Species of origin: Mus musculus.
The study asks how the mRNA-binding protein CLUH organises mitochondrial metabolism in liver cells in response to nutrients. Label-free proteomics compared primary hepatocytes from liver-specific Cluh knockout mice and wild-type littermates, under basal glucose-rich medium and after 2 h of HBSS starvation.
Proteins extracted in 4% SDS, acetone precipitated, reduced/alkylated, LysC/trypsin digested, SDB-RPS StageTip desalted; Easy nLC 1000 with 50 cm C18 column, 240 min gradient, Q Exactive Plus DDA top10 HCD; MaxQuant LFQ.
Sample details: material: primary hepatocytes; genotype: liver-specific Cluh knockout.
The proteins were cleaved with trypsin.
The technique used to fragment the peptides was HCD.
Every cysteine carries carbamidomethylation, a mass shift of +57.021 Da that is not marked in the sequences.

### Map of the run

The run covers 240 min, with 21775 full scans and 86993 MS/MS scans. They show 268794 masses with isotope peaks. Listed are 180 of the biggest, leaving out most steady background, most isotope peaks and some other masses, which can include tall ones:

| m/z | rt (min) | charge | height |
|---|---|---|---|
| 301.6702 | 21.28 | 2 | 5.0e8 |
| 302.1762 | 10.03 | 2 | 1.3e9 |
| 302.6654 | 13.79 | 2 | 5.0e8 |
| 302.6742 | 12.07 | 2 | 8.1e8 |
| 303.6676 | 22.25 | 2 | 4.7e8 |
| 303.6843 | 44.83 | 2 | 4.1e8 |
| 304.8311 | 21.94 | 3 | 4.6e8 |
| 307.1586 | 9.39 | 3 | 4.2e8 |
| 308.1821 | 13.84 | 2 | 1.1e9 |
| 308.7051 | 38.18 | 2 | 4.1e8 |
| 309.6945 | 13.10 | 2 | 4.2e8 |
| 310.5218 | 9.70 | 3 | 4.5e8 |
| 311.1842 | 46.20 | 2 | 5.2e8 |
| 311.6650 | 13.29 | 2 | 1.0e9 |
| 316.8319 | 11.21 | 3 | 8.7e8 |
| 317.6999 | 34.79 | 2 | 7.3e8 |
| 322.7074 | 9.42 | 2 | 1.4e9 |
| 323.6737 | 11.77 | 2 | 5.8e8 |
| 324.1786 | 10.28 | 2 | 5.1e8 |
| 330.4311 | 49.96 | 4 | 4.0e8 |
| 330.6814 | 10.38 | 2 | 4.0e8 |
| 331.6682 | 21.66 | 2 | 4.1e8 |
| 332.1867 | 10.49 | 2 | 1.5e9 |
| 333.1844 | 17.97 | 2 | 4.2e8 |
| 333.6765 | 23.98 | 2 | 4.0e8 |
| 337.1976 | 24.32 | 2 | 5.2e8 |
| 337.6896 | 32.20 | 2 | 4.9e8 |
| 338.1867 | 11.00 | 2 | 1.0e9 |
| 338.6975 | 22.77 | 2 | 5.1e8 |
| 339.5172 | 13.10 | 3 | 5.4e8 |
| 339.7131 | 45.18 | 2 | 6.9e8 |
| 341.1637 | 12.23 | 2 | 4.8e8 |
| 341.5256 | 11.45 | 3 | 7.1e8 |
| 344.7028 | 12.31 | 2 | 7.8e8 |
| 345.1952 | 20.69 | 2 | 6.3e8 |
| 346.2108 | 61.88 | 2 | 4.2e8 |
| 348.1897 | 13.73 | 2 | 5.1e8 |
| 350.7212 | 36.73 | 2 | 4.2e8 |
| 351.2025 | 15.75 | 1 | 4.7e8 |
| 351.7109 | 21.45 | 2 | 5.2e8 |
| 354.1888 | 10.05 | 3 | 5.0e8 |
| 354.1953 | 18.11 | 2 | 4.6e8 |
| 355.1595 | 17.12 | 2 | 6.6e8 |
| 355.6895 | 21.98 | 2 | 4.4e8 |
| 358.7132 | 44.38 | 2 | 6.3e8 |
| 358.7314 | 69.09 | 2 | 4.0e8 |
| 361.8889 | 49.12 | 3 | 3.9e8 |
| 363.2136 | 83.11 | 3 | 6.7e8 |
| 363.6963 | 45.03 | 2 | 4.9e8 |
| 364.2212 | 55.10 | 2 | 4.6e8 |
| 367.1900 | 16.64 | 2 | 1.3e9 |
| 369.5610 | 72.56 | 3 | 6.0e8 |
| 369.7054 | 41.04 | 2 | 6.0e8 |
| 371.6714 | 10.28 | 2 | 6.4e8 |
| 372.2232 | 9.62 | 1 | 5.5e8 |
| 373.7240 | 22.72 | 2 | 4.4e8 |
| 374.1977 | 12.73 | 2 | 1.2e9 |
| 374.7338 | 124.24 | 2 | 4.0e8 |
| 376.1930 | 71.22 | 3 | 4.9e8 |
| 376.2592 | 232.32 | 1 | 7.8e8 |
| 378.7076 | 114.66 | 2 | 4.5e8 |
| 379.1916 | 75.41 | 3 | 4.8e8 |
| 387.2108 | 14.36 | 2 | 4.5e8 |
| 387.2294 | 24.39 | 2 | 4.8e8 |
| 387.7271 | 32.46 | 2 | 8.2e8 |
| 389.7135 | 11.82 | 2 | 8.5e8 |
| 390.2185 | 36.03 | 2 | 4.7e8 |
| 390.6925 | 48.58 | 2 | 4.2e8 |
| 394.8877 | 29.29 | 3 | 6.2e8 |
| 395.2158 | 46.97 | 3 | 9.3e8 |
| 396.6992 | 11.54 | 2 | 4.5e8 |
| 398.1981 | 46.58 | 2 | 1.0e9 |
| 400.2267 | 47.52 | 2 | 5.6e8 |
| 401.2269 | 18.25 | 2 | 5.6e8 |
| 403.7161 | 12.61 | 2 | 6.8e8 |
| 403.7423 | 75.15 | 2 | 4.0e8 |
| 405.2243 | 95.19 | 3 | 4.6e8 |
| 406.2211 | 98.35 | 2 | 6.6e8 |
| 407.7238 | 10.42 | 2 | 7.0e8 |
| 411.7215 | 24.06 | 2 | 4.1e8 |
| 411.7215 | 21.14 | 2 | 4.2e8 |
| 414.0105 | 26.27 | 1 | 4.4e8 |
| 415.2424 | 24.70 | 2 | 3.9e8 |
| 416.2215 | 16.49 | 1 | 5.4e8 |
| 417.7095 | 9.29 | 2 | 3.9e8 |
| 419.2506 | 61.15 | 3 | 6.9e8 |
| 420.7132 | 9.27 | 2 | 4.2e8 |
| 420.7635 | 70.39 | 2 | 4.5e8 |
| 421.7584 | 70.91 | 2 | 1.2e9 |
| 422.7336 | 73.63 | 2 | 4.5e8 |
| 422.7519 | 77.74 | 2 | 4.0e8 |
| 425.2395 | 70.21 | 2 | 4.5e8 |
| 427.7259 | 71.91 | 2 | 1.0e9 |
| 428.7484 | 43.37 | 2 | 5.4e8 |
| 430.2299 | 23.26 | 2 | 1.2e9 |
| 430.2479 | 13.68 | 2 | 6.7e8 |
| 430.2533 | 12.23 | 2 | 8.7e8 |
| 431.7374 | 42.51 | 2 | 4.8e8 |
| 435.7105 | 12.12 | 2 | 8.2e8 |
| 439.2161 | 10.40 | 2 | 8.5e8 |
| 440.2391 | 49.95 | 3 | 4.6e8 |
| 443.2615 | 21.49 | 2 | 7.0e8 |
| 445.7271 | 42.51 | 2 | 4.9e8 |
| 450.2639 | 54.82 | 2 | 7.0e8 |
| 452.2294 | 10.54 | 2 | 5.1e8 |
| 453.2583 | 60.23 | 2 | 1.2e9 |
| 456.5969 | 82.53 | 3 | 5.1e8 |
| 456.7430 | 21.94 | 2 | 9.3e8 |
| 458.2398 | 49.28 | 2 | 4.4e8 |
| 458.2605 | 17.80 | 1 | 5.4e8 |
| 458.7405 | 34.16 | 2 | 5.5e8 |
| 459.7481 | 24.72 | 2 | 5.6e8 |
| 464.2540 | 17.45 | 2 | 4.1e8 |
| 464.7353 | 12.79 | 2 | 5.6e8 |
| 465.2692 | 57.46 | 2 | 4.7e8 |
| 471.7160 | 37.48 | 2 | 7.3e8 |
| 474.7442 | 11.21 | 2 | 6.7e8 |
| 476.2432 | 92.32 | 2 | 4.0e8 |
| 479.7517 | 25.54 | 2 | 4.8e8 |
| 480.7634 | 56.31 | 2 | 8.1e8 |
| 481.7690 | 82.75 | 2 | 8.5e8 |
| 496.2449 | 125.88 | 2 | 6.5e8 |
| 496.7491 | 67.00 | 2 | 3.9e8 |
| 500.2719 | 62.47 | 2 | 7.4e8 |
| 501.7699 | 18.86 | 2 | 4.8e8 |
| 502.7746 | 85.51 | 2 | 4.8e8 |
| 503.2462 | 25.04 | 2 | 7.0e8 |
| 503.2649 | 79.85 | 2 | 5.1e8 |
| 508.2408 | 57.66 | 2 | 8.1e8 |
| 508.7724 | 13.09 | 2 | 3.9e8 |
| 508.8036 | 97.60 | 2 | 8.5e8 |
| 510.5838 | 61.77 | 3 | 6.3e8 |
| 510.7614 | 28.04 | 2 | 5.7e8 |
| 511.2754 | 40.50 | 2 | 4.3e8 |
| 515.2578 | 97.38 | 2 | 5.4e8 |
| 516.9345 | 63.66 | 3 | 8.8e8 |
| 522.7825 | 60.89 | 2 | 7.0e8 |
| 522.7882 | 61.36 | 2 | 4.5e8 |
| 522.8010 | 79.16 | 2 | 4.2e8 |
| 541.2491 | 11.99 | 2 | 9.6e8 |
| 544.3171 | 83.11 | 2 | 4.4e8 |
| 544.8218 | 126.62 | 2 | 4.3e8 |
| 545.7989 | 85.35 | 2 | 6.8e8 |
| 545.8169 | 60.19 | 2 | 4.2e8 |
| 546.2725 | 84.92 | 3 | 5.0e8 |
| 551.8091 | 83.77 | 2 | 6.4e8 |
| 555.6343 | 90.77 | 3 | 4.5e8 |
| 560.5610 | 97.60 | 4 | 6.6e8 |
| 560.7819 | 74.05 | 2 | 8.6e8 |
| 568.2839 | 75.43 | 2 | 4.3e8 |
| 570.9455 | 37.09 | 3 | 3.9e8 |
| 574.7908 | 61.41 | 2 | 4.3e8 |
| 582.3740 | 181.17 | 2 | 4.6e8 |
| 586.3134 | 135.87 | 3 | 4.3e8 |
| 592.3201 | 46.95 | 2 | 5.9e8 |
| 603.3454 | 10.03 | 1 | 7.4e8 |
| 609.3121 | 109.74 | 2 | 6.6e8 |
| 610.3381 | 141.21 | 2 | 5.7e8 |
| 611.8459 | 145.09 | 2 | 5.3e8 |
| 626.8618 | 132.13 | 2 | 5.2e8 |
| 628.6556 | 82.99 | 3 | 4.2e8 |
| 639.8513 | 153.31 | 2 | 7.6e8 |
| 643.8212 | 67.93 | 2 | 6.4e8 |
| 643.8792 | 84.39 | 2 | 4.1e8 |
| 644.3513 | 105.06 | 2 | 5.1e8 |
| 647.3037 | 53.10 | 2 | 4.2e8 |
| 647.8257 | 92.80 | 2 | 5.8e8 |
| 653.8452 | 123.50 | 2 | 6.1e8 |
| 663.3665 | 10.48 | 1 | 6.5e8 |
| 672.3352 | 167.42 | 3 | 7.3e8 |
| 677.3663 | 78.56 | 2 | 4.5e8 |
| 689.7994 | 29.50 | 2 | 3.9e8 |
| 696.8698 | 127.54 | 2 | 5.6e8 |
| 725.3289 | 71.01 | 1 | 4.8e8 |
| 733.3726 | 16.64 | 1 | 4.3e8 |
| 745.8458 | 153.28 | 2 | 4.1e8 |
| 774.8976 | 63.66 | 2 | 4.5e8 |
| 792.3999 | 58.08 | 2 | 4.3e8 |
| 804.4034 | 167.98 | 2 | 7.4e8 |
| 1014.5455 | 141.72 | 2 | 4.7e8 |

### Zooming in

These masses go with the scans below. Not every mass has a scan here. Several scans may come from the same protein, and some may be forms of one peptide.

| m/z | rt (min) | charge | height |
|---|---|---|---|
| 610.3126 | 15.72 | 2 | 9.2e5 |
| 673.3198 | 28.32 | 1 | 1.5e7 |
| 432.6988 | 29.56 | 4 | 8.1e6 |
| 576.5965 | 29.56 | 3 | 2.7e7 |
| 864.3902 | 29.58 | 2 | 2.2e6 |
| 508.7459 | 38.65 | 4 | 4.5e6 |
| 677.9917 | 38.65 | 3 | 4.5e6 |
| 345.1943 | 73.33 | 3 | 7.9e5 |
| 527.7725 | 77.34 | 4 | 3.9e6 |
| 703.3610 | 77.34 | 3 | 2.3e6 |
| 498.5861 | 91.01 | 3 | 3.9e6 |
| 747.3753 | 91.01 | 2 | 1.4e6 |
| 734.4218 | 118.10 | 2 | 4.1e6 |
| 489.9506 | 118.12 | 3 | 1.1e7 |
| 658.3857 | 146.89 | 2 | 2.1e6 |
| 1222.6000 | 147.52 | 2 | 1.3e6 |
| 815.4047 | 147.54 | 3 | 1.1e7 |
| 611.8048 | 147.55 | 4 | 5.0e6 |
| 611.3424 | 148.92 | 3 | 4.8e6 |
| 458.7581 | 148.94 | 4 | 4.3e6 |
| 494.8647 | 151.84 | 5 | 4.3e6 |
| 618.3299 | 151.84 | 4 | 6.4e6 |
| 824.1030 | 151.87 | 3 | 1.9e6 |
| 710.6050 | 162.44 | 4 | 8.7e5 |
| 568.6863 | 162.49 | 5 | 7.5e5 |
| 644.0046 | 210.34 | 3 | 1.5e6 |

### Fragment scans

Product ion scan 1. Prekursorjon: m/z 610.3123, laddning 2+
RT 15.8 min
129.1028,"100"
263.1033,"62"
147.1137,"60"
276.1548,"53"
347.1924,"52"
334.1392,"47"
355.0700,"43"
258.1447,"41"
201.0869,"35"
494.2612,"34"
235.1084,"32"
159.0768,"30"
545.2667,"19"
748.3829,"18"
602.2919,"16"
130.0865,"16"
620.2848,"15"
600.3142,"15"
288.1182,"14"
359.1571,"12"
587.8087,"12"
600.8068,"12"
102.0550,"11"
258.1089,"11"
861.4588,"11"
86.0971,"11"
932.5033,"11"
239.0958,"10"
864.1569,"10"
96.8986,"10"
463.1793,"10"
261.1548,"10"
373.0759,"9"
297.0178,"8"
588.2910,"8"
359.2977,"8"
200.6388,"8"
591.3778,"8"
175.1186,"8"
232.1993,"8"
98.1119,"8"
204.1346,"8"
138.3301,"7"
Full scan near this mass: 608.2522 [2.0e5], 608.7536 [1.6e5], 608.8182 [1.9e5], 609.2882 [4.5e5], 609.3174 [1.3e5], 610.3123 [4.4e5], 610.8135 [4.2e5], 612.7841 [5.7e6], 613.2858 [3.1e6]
Top candidate: TGEALKTEENK (confidence 99%)
Peak identities:
86.0971 immonium L/I
102.0550 immonium E
129.1028 y1-18
130.0865 y1-17
147.1137 y1
159.0768 b2
258.1089 internal GEA
261.1548 y2
288.1182 b3
359.1571 b4
620.2848 y5
748.3829 y6
861.4588 y7
932.5033 y8

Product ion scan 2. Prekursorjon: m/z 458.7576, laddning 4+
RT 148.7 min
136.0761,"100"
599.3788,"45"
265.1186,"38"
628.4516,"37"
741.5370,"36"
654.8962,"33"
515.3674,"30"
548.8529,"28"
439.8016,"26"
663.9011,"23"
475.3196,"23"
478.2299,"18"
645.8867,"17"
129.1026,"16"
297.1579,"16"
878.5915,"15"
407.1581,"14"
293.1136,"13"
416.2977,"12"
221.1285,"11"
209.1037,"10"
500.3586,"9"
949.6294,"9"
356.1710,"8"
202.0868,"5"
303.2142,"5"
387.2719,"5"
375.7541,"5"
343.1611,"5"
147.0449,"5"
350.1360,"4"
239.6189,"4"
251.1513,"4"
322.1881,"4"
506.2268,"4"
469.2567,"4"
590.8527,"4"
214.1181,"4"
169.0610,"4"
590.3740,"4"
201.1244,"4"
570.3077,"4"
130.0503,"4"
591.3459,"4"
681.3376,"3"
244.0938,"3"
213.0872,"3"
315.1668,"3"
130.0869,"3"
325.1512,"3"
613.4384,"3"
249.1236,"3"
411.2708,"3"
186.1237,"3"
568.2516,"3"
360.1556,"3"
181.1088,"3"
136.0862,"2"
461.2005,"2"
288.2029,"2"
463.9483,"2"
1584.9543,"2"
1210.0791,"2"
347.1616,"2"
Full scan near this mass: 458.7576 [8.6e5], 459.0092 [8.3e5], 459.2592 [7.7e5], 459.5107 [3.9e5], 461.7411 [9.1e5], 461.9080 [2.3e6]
Top candidate: YEGGVETFAHLIVLRK (confidence 99%)
Peak identities:
129.1026 y1-18
130.0869 y1-17
136.0761 immonium Y
181.1088 internal AH-28
209.1037 internal AH
214.1181 internal GGV
221.1285 internal TF-28
244.0938 internal EGG
249.1236 internal TF
251.1513 internal HL
265.1186 a2
293.1136 b2
303.2142 y2
322.1881 internal AHL
343.1611 internal EGGV
350.1360 b3
356.1710 internal FAH
407.1581 b4
416.2977 y3
439.8016 y7^2
469.2567 internal FAHL
475.3196 y8^2
478.2299 a5
506.2268 b5
515.3674 y4
548.8529 y9^2
590.3740 y10-18^2
599.3788 y10^2
628.4516 y5
654.8962 y11-18^2
663.9011 y11^2
741.5370 y6
878.5915 y7
949.6294 y8

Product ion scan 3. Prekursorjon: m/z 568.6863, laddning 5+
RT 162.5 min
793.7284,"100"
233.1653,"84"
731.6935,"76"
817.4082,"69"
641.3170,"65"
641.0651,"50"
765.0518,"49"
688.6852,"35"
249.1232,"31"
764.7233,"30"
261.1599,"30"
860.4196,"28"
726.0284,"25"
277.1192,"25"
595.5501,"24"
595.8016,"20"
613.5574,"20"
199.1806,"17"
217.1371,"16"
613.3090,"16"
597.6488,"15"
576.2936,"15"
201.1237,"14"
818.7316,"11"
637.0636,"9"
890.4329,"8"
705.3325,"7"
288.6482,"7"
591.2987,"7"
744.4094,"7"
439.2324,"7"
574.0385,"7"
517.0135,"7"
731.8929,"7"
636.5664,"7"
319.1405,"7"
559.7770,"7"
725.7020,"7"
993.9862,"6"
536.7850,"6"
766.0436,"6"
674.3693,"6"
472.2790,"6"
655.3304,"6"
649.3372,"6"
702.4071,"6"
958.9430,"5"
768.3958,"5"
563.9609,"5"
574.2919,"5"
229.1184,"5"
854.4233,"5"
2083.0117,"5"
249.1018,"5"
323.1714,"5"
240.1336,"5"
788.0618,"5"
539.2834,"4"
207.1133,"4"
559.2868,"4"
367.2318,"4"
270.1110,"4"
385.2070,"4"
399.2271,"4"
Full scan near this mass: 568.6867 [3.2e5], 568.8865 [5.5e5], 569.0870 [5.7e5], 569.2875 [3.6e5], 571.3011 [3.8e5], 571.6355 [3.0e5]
Top candidate: LFEASVETGDRVWRMPLFEHYTR (confidence 95%)
Peak identities:
201.1237 internal VE-28
229.1184 internal VE
233.1653 a2
249.1232 internal FE-28
261.1599 b2
277.1192 internal FE
288.6482 y4^2
439.2324 y3
576.2936 y4
597.6488 y13^3
688.6852 y16^3
705.3325 y5
731.6935 y17^3
764.7233 y18^3
765.0518 y18^3+i
768.3958 y11^2
793.7284 y19^3
817.4082 y20^3
860.4196 y21^3

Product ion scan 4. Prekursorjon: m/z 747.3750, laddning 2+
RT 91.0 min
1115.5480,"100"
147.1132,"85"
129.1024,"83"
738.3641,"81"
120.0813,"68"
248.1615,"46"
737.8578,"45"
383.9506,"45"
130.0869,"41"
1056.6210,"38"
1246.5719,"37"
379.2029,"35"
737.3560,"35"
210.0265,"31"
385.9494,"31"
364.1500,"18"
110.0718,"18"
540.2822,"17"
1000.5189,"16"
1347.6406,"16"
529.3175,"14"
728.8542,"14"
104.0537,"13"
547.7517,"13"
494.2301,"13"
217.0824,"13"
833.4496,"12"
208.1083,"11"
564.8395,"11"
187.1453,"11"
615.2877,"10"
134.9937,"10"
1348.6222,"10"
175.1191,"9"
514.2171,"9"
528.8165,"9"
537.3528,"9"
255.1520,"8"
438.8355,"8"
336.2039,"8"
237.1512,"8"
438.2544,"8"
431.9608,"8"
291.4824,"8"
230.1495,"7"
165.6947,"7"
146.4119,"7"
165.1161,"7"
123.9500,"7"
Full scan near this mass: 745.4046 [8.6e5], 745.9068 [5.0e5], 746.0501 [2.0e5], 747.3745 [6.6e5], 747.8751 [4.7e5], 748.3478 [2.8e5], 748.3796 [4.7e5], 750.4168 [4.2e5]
Top candidate: LWDRGLSTADMTK (confidence 90%)
Peak identities:
104.0537 immonium M
129.1024 y1-18
130.0869 y1-17
147.1132 y1
230.1495 y2-18
248.1615 y2
379.2029 y3
494.2301 y4
540.2822 y10^2
615.2877 b11-17^2
738.3641 p-18^2
1000.5189 b9
1115.5480 b10
1347.6406 b12

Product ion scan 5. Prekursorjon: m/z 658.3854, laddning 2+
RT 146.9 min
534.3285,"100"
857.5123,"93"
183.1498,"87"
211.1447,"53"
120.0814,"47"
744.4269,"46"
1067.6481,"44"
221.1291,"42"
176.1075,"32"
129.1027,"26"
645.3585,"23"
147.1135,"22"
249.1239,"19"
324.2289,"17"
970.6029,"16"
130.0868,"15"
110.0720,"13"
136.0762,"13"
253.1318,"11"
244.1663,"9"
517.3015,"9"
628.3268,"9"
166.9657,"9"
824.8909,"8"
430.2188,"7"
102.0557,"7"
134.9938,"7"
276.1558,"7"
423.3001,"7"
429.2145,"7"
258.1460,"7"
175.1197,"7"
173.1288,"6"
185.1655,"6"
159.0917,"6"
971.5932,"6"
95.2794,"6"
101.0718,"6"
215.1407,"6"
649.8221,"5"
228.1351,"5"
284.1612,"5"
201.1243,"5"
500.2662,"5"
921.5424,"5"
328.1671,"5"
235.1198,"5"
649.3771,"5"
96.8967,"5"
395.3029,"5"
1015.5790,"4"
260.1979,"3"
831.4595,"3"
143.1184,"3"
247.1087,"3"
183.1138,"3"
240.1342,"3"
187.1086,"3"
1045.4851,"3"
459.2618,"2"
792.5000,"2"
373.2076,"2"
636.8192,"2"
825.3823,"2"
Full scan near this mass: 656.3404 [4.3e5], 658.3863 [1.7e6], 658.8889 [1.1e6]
Top candidate: FTPILVQQLEK (confidence 99%)
Peak identities:
101.0718 immonium Q
102.0557 immonium E
120.0814 immonium F
129.1027 y1-18
130.0868 y1-17
147.1135 y1
183.1498 internal PI-28
211.1447 internal PI
221.1291 a2
228.1351 internal VQ
249.1239 b2
258.1460 y2-18
276.1558 y2
324.2289 internal PIL
328.1671 b3-18
423.3001 internal PILV
459.2618 b4
517.3015 y4
534.3285 y9^2
628.3268 y5-17
645.3585 y5
649.3771 p-18^2
744.4269 y6
857.5123 y7
970.6029 y8
1067.6481 y9

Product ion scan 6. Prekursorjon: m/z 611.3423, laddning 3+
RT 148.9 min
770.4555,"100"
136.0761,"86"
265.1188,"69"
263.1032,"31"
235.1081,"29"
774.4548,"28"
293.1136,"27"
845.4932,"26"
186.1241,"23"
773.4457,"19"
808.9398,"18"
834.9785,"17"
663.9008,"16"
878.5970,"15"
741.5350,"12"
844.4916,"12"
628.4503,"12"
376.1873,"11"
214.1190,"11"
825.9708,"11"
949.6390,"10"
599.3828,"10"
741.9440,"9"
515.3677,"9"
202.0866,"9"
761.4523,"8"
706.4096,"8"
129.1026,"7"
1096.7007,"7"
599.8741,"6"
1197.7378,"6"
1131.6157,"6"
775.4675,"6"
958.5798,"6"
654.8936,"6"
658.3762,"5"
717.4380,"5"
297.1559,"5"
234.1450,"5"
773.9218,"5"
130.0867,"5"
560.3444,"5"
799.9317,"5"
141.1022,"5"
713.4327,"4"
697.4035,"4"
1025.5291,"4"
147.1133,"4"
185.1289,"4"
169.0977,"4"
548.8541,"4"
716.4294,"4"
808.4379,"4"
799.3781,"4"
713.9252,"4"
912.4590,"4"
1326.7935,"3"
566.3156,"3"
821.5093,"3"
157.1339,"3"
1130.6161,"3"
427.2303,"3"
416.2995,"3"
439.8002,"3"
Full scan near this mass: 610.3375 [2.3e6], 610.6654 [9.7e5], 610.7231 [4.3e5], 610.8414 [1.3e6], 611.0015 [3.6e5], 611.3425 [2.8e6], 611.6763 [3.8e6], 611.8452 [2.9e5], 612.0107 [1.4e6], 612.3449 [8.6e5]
The same neutral mass as scan 2, at another charge and at about the same time. The peaks in common include scan 2's y5, y6, y7, y7^2, y8, y9^2, y10^2 and y11^2.
Top candidate: YEGGVETFAHLIVLRK (confidence 99%)
Peak identities:
129.1026 y1-18
130.0867 y1-17
136.0761 immonium Y
147.1133 y1
214.1190 internal GGV
265.1188 a2
293.1136 b2
416.2995 y3
439.8002 y7^2
515.3677 y4
548.8541 y9^2
599.3828 y10^2
628.4503 y5
654.8936 y11-18^2
663.9008 y11^2
713.4327 y12^2
741.5350 y6
741.9440 y13^2
761.4523 y14-18^2
770.4555 y14^2
825.9708 y15-18^2
834.9785 y15^2
878.5970 y7
949.6390 y8
1096.7007 y9
1197.7378 y10
1326.7935 y11
Likely interfering peptide: DFLAGGVAAAISK, charge 2, m/z 610.34; its peaks: y2 234.1450, b2 263.1032, b3 376.1873, y6 560.3444, y8 716.4294, y10 844.4916

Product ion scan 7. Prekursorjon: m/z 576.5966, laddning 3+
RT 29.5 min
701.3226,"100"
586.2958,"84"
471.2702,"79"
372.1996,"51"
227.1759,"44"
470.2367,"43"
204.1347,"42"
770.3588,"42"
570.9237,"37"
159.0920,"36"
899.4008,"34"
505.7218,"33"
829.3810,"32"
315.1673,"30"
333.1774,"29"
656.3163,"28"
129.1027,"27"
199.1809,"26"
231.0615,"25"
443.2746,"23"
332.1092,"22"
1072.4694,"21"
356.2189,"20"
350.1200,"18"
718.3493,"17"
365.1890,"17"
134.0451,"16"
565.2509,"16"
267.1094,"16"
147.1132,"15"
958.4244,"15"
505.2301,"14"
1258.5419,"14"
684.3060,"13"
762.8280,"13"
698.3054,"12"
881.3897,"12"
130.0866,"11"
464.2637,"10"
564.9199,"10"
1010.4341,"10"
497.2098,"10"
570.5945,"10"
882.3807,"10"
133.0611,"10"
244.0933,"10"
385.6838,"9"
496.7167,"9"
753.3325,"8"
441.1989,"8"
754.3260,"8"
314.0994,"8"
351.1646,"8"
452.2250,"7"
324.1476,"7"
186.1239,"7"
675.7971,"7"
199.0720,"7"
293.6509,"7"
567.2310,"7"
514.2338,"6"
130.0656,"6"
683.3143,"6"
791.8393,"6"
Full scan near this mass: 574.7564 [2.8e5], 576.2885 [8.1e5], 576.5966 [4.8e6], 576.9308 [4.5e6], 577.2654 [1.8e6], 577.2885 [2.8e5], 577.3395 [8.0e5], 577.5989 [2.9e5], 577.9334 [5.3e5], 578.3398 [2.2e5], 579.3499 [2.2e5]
Top candidate: RSAGVDDQENWHEGK (confidence 99%)
Peak identities:
129.1027 y1-18
130.0866 y1-17
147.1132 y1
159.0920 immonium W
186.1239 y2-18
204.1347 y2
231.0615 internal DD
244.0933 internal DQ
267.1094 internal HE
293.6509 b6^2
315.1673 y3-18
324.1476 internal WH
333.1774 y3
351.1646 b7^2
372.1996 b4
385.6838 y6^2
441.1989 y7-18^2
443.2746 a5
452.2250 y4-18
470.2367 y4
471.2702 b5
505.2301 y8-18^2
505.7218 y8-17^2
514.2338 y8^2
567.2310 internal ENWH
570.5945 p-18^3
570.9237 p-17^3
586.2958 b6
656.3163 y5
683.3143 b7-18
698.3054 b12^2
701.3226 b7
753.3325 y6-17
762.8280 b13^2
770.3588 y6
829.3810 b8
881.3897 y7-18
882.3807 y7-17
899.4008 y7
958.4244 b9
1010.4341 y8-17
1072.4694 b10
1258.5419 b11

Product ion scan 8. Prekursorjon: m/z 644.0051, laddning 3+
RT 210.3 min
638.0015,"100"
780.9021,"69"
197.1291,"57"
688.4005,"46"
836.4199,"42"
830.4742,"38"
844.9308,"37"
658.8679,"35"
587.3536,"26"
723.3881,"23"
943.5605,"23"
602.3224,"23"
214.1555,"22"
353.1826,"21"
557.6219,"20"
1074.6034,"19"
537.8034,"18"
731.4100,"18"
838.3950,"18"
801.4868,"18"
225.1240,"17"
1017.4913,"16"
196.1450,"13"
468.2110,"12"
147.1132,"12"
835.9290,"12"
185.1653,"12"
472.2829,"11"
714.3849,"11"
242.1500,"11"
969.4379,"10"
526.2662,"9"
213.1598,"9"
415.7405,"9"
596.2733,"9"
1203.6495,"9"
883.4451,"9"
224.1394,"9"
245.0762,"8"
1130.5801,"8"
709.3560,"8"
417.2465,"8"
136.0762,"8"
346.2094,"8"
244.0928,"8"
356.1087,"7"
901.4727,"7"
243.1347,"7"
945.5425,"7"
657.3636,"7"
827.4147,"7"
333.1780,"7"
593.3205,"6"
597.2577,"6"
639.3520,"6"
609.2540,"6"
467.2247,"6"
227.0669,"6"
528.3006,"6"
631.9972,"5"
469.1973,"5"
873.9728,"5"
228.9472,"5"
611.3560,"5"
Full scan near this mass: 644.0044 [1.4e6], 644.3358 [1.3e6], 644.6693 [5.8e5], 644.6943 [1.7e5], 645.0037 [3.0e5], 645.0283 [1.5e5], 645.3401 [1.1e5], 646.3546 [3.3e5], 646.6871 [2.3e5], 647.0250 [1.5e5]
Top candidate: QLQDELEMLVERLGEK (confidence 99%)
Peak identities:
147.1132 y1
185.1653 internal LV-28
213.1598 internal LV
214.1555 a2
224.1394 b2-18
225.1240 b2-17
227.0669 internal DE-18
242.1500 b2
243.1347 internal EL
244.0928 internal QD
245.0762 internal DE
333.1780 y3
353.1826 b3-17
415.7405 y7^2
467.2247 b4-18
468.2110 b4-17
472.2829 y8^2
537.8034 y9^2
593.3205 y10-18^2
596.2733 b5-18
597.2577 b5-17
602.3224 y10^2
638.0015 p-18^3
658.8679 y11^2
709.3560 b6-18
714.3849 y6-17
723.3881 y12^2
731.4100 y6
780.9021 y13^2
830.4742 y7
835.9290 y14-18^2
836.4199 y14-17^2
838.3950 b7-18
844.9308 y14^2
883.4451 b15-18^2
901.4727 y15^2
943.5605 y8
969.4379 b8-18
1074.6034 y9
1203.6495 y10

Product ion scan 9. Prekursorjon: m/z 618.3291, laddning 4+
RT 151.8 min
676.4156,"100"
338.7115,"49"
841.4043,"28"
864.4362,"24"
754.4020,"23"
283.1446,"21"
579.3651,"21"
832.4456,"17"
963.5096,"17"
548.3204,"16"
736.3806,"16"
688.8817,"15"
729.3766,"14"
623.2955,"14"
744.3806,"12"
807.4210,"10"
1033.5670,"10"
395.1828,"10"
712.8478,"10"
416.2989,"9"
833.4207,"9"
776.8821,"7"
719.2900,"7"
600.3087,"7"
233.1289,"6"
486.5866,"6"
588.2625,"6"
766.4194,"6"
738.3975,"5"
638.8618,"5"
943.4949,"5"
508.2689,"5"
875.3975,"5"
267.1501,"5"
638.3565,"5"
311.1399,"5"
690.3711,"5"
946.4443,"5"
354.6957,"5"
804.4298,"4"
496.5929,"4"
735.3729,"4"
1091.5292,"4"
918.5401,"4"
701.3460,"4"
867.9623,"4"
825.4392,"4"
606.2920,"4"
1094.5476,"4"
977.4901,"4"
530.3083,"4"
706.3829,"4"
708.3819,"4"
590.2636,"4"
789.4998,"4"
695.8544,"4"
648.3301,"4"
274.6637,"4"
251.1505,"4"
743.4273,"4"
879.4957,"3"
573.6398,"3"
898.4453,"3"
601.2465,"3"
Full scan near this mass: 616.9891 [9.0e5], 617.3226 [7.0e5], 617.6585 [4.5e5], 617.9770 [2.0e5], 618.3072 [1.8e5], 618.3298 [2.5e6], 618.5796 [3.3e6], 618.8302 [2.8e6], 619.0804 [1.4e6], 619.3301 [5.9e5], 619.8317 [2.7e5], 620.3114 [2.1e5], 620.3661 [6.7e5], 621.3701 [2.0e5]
Top candidate: WAHLDIAGVMTNKDEIPYLRK (confidence 98%)
Peak identities:
251.1505 internal HL
338.7115 y5^2
395.1828 b3
416.2989 y3
508.2689 b4
530.3083 internal PYLR
579.3651 y4
623.2955 b5
638.3565 y10^2
638.8618 y10^2+i
676.4156 y5
688.8817 y11^2
708.3819 a6
736.3806 b6
738.3975 y19^3
754.4020 y12^2
776.8821 b14^2
789.4998 y6
807.4210 b7
832.4456 y14^2
841.4043 b15^2
864.4362 b8
867.9623 y15^2
918.5401 y7
963.5096 b9
1033.5670 y8
1094.5476 b10

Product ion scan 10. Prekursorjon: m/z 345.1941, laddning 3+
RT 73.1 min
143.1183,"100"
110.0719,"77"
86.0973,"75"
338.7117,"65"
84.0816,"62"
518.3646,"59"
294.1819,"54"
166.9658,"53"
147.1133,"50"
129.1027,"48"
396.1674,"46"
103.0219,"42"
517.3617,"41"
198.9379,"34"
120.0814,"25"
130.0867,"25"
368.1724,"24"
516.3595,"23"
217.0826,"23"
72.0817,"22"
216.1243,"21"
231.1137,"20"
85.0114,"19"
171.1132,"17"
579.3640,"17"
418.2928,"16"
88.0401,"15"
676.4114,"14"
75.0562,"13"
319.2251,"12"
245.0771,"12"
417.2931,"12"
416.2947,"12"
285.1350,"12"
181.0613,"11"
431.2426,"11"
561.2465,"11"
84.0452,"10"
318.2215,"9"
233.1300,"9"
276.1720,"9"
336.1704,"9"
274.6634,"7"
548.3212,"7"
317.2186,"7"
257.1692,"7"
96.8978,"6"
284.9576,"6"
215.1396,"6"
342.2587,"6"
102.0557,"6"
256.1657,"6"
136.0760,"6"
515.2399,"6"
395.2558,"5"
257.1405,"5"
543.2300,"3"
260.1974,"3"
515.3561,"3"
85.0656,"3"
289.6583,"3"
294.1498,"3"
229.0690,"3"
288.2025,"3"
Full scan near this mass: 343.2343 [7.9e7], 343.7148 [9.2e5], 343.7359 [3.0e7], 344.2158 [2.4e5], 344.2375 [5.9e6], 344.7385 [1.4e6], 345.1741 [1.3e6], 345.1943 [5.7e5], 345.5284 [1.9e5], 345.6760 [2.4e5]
Against scan 9, the neutral mass is about 1436.73 Da lighter. The peaks in common include scan 9's y3, y4, y5 and y5^2.
Top candidate: DEIPYLRK (confidence 98%)
Peak identities:
84.0452 immonium E-18
84.0816 immonium K-17
86.0973 immonium L/I
88.0401 a1
102.0557 immonium E
129.1027 y1-18
130.0867 y1-17
136.0760 immonium Y
147.1133 y1
217.0826 a2
245.0771 b2
338.7117 y5^2
395.2558 y6^2
416.2947 y3
579.3640 y4
676.4114 y5

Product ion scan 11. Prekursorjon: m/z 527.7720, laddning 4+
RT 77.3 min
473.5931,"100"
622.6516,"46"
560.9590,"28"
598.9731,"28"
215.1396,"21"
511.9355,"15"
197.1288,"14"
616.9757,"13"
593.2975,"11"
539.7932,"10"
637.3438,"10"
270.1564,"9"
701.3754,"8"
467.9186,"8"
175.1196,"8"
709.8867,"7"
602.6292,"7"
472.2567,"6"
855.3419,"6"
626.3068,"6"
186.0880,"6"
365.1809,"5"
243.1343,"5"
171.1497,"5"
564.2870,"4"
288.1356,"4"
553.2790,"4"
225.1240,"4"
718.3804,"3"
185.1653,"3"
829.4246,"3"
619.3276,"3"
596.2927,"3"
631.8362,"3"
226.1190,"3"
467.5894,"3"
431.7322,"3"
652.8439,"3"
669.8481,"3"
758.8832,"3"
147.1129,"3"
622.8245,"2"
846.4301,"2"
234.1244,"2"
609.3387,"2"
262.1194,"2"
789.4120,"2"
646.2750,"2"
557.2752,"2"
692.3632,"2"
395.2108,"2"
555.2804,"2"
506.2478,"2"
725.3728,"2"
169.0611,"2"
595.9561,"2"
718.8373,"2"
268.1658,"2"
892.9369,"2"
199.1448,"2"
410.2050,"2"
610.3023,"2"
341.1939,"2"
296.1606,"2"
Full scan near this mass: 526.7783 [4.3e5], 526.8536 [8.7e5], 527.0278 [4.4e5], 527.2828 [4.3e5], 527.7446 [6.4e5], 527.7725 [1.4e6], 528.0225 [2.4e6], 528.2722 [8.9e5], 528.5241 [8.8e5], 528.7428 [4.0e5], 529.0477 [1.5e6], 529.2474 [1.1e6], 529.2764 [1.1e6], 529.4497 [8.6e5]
Top candidate: ELANFDPSRPGPPNGRVER (confidence 90%)
Peak identities:
175.1196 y1
186.0880 internal AN
215.1396 a2
225.1240 b2-18
234.1244 internal NF-28
243.1343 b2
262.1194 internal NF
296.1606 b3-18
341.1939 internal PSR
410.2050 b4-18
473.5931 y13^3
511.9355 y14^3
539.7932 y10^2
557.2752 b5-18
560.9590 y15^3
598.9731 y16^3
622.6516 y17^3
652.8439 y12-17^2
701.3754 y13-17^2
709.8867 y13^2
758.8832 y14-17^2

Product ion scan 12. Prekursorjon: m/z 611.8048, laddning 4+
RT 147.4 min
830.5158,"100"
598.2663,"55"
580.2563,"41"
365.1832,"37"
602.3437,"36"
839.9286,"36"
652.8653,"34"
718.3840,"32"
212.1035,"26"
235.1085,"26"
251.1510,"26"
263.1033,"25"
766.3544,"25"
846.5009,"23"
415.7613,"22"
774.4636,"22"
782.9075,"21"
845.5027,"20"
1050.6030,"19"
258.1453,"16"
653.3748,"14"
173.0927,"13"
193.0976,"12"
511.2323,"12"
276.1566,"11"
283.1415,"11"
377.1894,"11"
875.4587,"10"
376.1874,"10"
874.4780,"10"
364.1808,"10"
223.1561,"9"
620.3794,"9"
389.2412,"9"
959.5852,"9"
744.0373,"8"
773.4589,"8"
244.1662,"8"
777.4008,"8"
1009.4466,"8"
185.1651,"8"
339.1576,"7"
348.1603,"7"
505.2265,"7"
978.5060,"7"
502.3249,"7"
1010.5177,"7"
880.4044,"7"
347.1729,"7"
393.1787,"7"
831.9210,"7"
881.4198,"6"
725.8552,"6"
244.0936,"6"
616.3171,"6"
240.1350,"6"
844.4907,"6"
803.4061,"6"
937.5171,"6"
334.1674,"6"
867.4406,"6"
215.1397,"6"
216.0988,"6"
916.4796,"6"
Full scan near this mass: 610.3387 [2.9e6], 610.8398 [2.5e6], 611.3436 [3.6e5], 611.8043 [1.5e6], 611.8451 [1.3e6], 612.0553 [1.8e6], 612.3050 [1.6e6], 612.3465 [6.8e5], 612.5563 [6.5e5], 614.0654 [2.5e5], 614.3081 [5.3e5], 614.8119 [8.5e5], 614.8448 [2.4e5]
Top candidate: HLMESPANEMTPTRFAEIIEK (confidence 99%)
Peak identities:
216.0988 internal NE-28
223.1561 a2
244.0936 internal NE
251.1510 b2
258.1453 y2-18
276.1566 y2
283.1415 internal PAN
339.1576 b6-18^2
348.1603 b6^2
364.1808 b3-18
389.2412 y3
502.3249 y4
505.2265 b9^2
511.2323 b4
580.2563 b5-18
598.2663 b5
602.3437 y10^2
616.3171 y16^3
652.8653 y11^2
718.3840 y12^2
766.3544 b7
782.9075 y13^2
839.9286 y14^2
875.4587 y15^2
880.4044 b8
1009.4466 b9
Likely interfering peptide: ATGYPLAFIAAK, charge 2, m/z 611.85; its peaks: b2 173.0927, b4 393.1787, y6 620.3794, y8 830.5158, y10 1050.6030

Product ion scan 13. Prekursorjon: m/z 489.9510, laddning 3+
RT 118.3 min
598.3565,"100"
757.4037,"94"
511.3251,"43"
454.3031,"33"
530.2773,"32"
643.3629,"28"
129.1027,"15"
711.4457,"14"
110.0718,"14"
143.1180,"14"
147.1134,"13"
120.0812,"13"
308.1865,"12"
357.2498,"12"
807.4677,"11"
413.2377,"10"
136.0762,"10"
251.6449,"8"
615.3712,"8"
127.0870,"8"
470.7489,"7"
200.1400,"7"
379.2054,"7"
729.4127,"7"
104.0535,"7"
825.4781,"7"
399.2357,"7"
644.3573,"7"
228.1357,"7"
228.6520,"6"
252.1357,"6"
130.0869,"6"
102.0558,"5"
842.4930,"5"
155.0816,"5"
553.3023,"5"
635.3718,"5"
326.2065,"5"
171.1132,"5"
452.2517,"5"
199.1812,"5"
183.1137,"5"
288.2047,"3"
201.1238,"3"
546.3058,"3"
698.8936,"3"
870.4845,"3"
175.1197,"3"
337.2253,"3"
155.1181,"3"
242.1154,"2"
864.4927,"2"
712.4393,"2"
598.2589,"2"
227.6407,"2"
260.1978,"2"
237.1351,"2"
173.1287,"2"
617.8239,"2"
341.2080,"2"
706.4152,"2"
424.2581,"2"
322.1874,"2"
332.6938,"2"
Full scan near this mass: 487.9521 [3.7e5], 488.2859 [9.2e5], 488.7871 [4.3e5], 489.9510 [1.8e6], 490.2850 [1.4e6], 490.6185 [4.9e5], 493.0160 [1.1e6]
Top candidate: LREMLNISGPPLK (confidence 99%)
Peak identities:
102.0558 immonium E
104.0535 immonium M
127.0870 b2-17^2
129.1027 y1-18
130.0869 y1-17
147.1134 y1
155.0816 internal GP
173.1287 internal IS-28
183.1137 internal IS-18
200.1400 internal LN-28
201.1238 internal IS
228.1357 internal LN
242.1154 internal SGP
252.1357 internal GPP
260.1978 y2
322.1874 b5^2
357.2498 y3
379.2054 b6^2
399.2357 b3
454.3031 y4
470.7489 b8-17^2
511.3251 y5
530.2773 b4
598.3565 y6
643.3629 b5
711.4457 y7
729.4127 a6
757.4037 b6
807.4677 y8-18
825.4781 y8
842.4930 a7
870.4845 b7

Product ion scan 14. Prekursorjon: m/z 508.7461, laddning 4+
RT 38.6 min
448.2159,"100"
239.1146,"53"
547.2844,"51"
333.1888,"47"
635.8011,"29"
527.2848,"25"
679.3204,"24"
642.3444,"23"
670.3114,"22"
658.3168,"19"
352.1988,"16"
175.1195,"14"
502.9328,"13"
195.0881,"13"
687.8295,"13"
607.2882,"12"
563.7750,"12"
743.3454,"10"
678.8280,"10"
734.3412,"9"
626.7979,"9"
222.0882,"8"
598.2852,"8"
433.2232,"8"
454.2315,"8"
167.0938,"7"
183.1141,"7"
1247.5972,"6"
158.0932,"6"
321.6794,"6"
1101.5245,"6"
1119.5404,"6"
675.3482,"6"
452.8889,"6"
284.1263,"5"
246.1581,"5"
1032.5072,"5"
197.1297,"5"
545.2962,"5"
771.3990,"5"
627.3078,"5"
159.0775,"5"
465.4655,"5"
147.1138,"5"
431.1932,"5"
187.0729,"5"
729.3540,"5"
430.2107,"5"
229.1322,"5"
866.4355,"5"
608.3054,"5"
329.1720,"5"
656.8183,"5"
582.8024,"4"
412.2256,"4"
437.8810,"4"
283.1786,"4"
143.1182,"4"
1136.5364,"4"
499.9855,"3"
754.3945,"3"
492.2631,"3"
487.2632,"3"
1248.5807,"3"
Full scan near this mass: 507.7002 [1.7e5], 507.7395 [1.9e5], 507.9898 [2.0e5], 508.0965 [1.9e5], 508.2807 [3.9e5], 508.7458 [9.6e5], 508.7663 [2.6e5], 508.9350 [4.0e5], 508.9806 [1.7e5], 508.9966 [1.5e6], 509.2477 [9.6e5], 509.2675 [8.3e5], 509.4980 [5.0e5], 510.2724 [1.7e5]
Top candidate: THLENNRFGGSGSQVDSAR (confidence 99%)
Peak identities:
158.0932 y1-17
159.0775 internal SA
175.1195 y1
229.1322 y2-17
239.1146 b2
246.1581 y2
329.1720 y6-18^2
333.1888 y3
352.1988 b3
431.1932 y4-17
433.2232 b7^2
448.2159 y4
547.2844 y5
563.7750 b10^2
598.2852 b11-18^2
607.2882 b11^2
626.7979 b12-18^2
635.8011 b12^2
658.3168 y6-17
670.3114 b13-18^2
675.3482 y6
679.3204 b13^2
734.3412 b14-18^2
743.3454 b14^2

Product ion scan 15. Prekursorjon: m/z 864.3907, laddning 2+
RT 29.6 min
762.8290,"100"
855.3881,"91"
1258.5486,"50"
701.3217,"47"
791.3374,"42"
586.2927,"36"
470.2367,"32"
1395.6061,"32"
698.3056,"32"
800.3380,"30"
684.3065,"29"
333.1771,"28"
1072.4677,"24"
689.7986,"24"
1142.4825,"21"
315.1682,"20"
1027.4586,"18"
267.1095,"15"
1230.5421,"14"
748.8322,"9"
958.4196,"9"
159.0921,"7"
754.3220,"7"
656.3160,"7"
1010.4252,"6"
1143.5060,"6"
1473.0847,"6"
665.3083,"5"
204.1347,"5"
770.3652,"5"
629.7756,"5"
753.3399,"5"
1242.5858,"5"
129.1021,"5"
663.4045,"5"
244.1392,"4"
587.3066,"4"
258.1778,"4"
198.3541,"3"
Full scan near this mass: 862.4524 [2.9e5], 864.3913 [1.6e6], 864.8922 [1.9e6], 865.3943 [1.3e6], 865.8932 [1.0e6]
The same neutral mass as scan 7, in a different charge state and at about the same time. Shared peaks include scan 7's b11, b12^2, b13^2, y2, y3, y4, y5 and y6.
Top candidate: RSAGVDDQENWHEGK (confidence 99%)
Peak identities:
129.1021 y1-18
159.0921 immonium W
204.1347 y2
244.1392 b2
267.1095 internal HE
315.1682 y3-18
333.1771 y3
470.2367 y4
586.2927 b6
629.7756 b11^2
656.3160 y5
689.7986 b12-17^2
698.3056 b12^2
701.3217 b7
762.8290 b13^2
770.3652 y6
791.3374 b14^2
855.3881 p-18^2
958.4196 b9
1010.4252 y8-17
1027.4586 y8
1072.4677 b10
1142.4825 y9
1258.5486 b11
1395.6061 b12

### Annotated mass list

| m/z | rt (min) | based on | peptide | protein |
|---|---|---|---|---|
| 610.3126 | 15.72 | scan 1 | TGEALKTEENK | Api5 |
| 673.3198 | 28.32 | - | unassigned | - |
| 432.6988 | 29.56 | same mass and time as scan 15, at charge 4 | RSAGVDDQENWHEGK | Lap3 |
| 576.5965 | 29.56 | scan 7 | RSAGVDDQENWHEGK | Lap3 |
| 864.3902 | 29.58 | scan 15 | RSAGVDDQENWHEGK | Lap3 |
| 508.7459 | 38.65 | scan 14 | THLENNRFGGSGSQVDSAR | Psmd2 |
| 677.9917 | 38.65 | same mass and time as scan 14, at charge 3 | THLENNRFGGSGSQVDSAR | Psmd2 |
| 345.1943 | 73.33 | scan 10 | DEIPYLRK | Lap3 |
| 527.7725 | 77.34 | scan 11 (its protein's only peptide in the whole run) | ELANFDPSRPGPPNGRVER | Lsr (rests on one peptide) |
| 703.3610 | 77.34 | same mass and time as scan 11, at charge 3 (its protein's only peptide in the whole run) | ELANFDPSRPGPPNGRVER | Lsr (rests on one peptide) |
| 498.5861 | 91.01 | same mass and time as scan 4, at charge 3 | LWDRGLSTADMTK | Lap3 |
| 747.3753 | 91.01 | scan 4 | LWDRGLSTADMTK | Lap3 |
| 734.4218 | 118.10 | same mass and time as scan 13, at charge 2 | LREMLNISGPPLK | Lap3 |
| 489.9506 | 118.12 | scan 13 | LREMLNISGPPLK | Lap3 |
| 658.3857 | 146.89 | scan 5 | FTPILVQQLEK | Txnrd3 |
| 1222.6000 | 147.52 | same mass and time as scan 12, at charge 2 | HLMESPANEMTPTRFAEIIEK | Lap3 |
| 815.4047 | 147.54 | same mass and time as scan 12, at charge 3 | HLMESPANEMTPTRFAEIIEK | Lap3 |
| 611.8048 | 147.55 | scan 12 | HLMESPANEMTPTRFAEIIEK | Lap3 |
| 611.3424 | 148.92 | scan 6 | YEGGVETFAHLIVLRK | Orm1 |
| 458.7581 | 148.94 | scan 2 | YEGGVETFAHLIVLRK | Orm1 |
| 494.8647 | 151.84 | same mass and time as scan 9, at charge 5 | WAHLDIAGVMTNKDEIPYLRK | Lap3 |
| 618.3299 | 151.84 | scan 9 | WAHLDIAGVMTNKDEIPYLRK | Lap3 |
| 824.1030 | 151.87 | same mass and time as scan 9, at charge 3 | WAHLDIAGVMTNKDEIPYLRK | Lap3 |
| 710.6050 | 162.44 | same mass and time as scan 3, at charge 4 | LFEASVETGDRVWRMPLFEHYTR | Lap3 |
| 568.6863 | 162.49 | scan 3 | LFEASVETGDRVWRMPLFEHYTR | Lap3 |
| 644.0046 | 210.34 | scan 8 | QLQDELEMLVERLGEK | Psmd2 |

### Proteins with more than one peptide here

- Scans 3, 4, 7, 9, 10, 12, 13 and 15: 7 peptides of Cytosol aminopeptidase (Lap3, Q9CPY7). These scans cover residues 22-34, 67-79, 104-118, 201-221, 418-440 and 477-497 of its 519 residues.
- Scans 8 and 14: 2 peptides of 26S proteasome non-ATPase regulatory subunit 2 (Psmd2, Q8VDM4). These scans cover residues 51-66 and 351-369 of its 908 residues.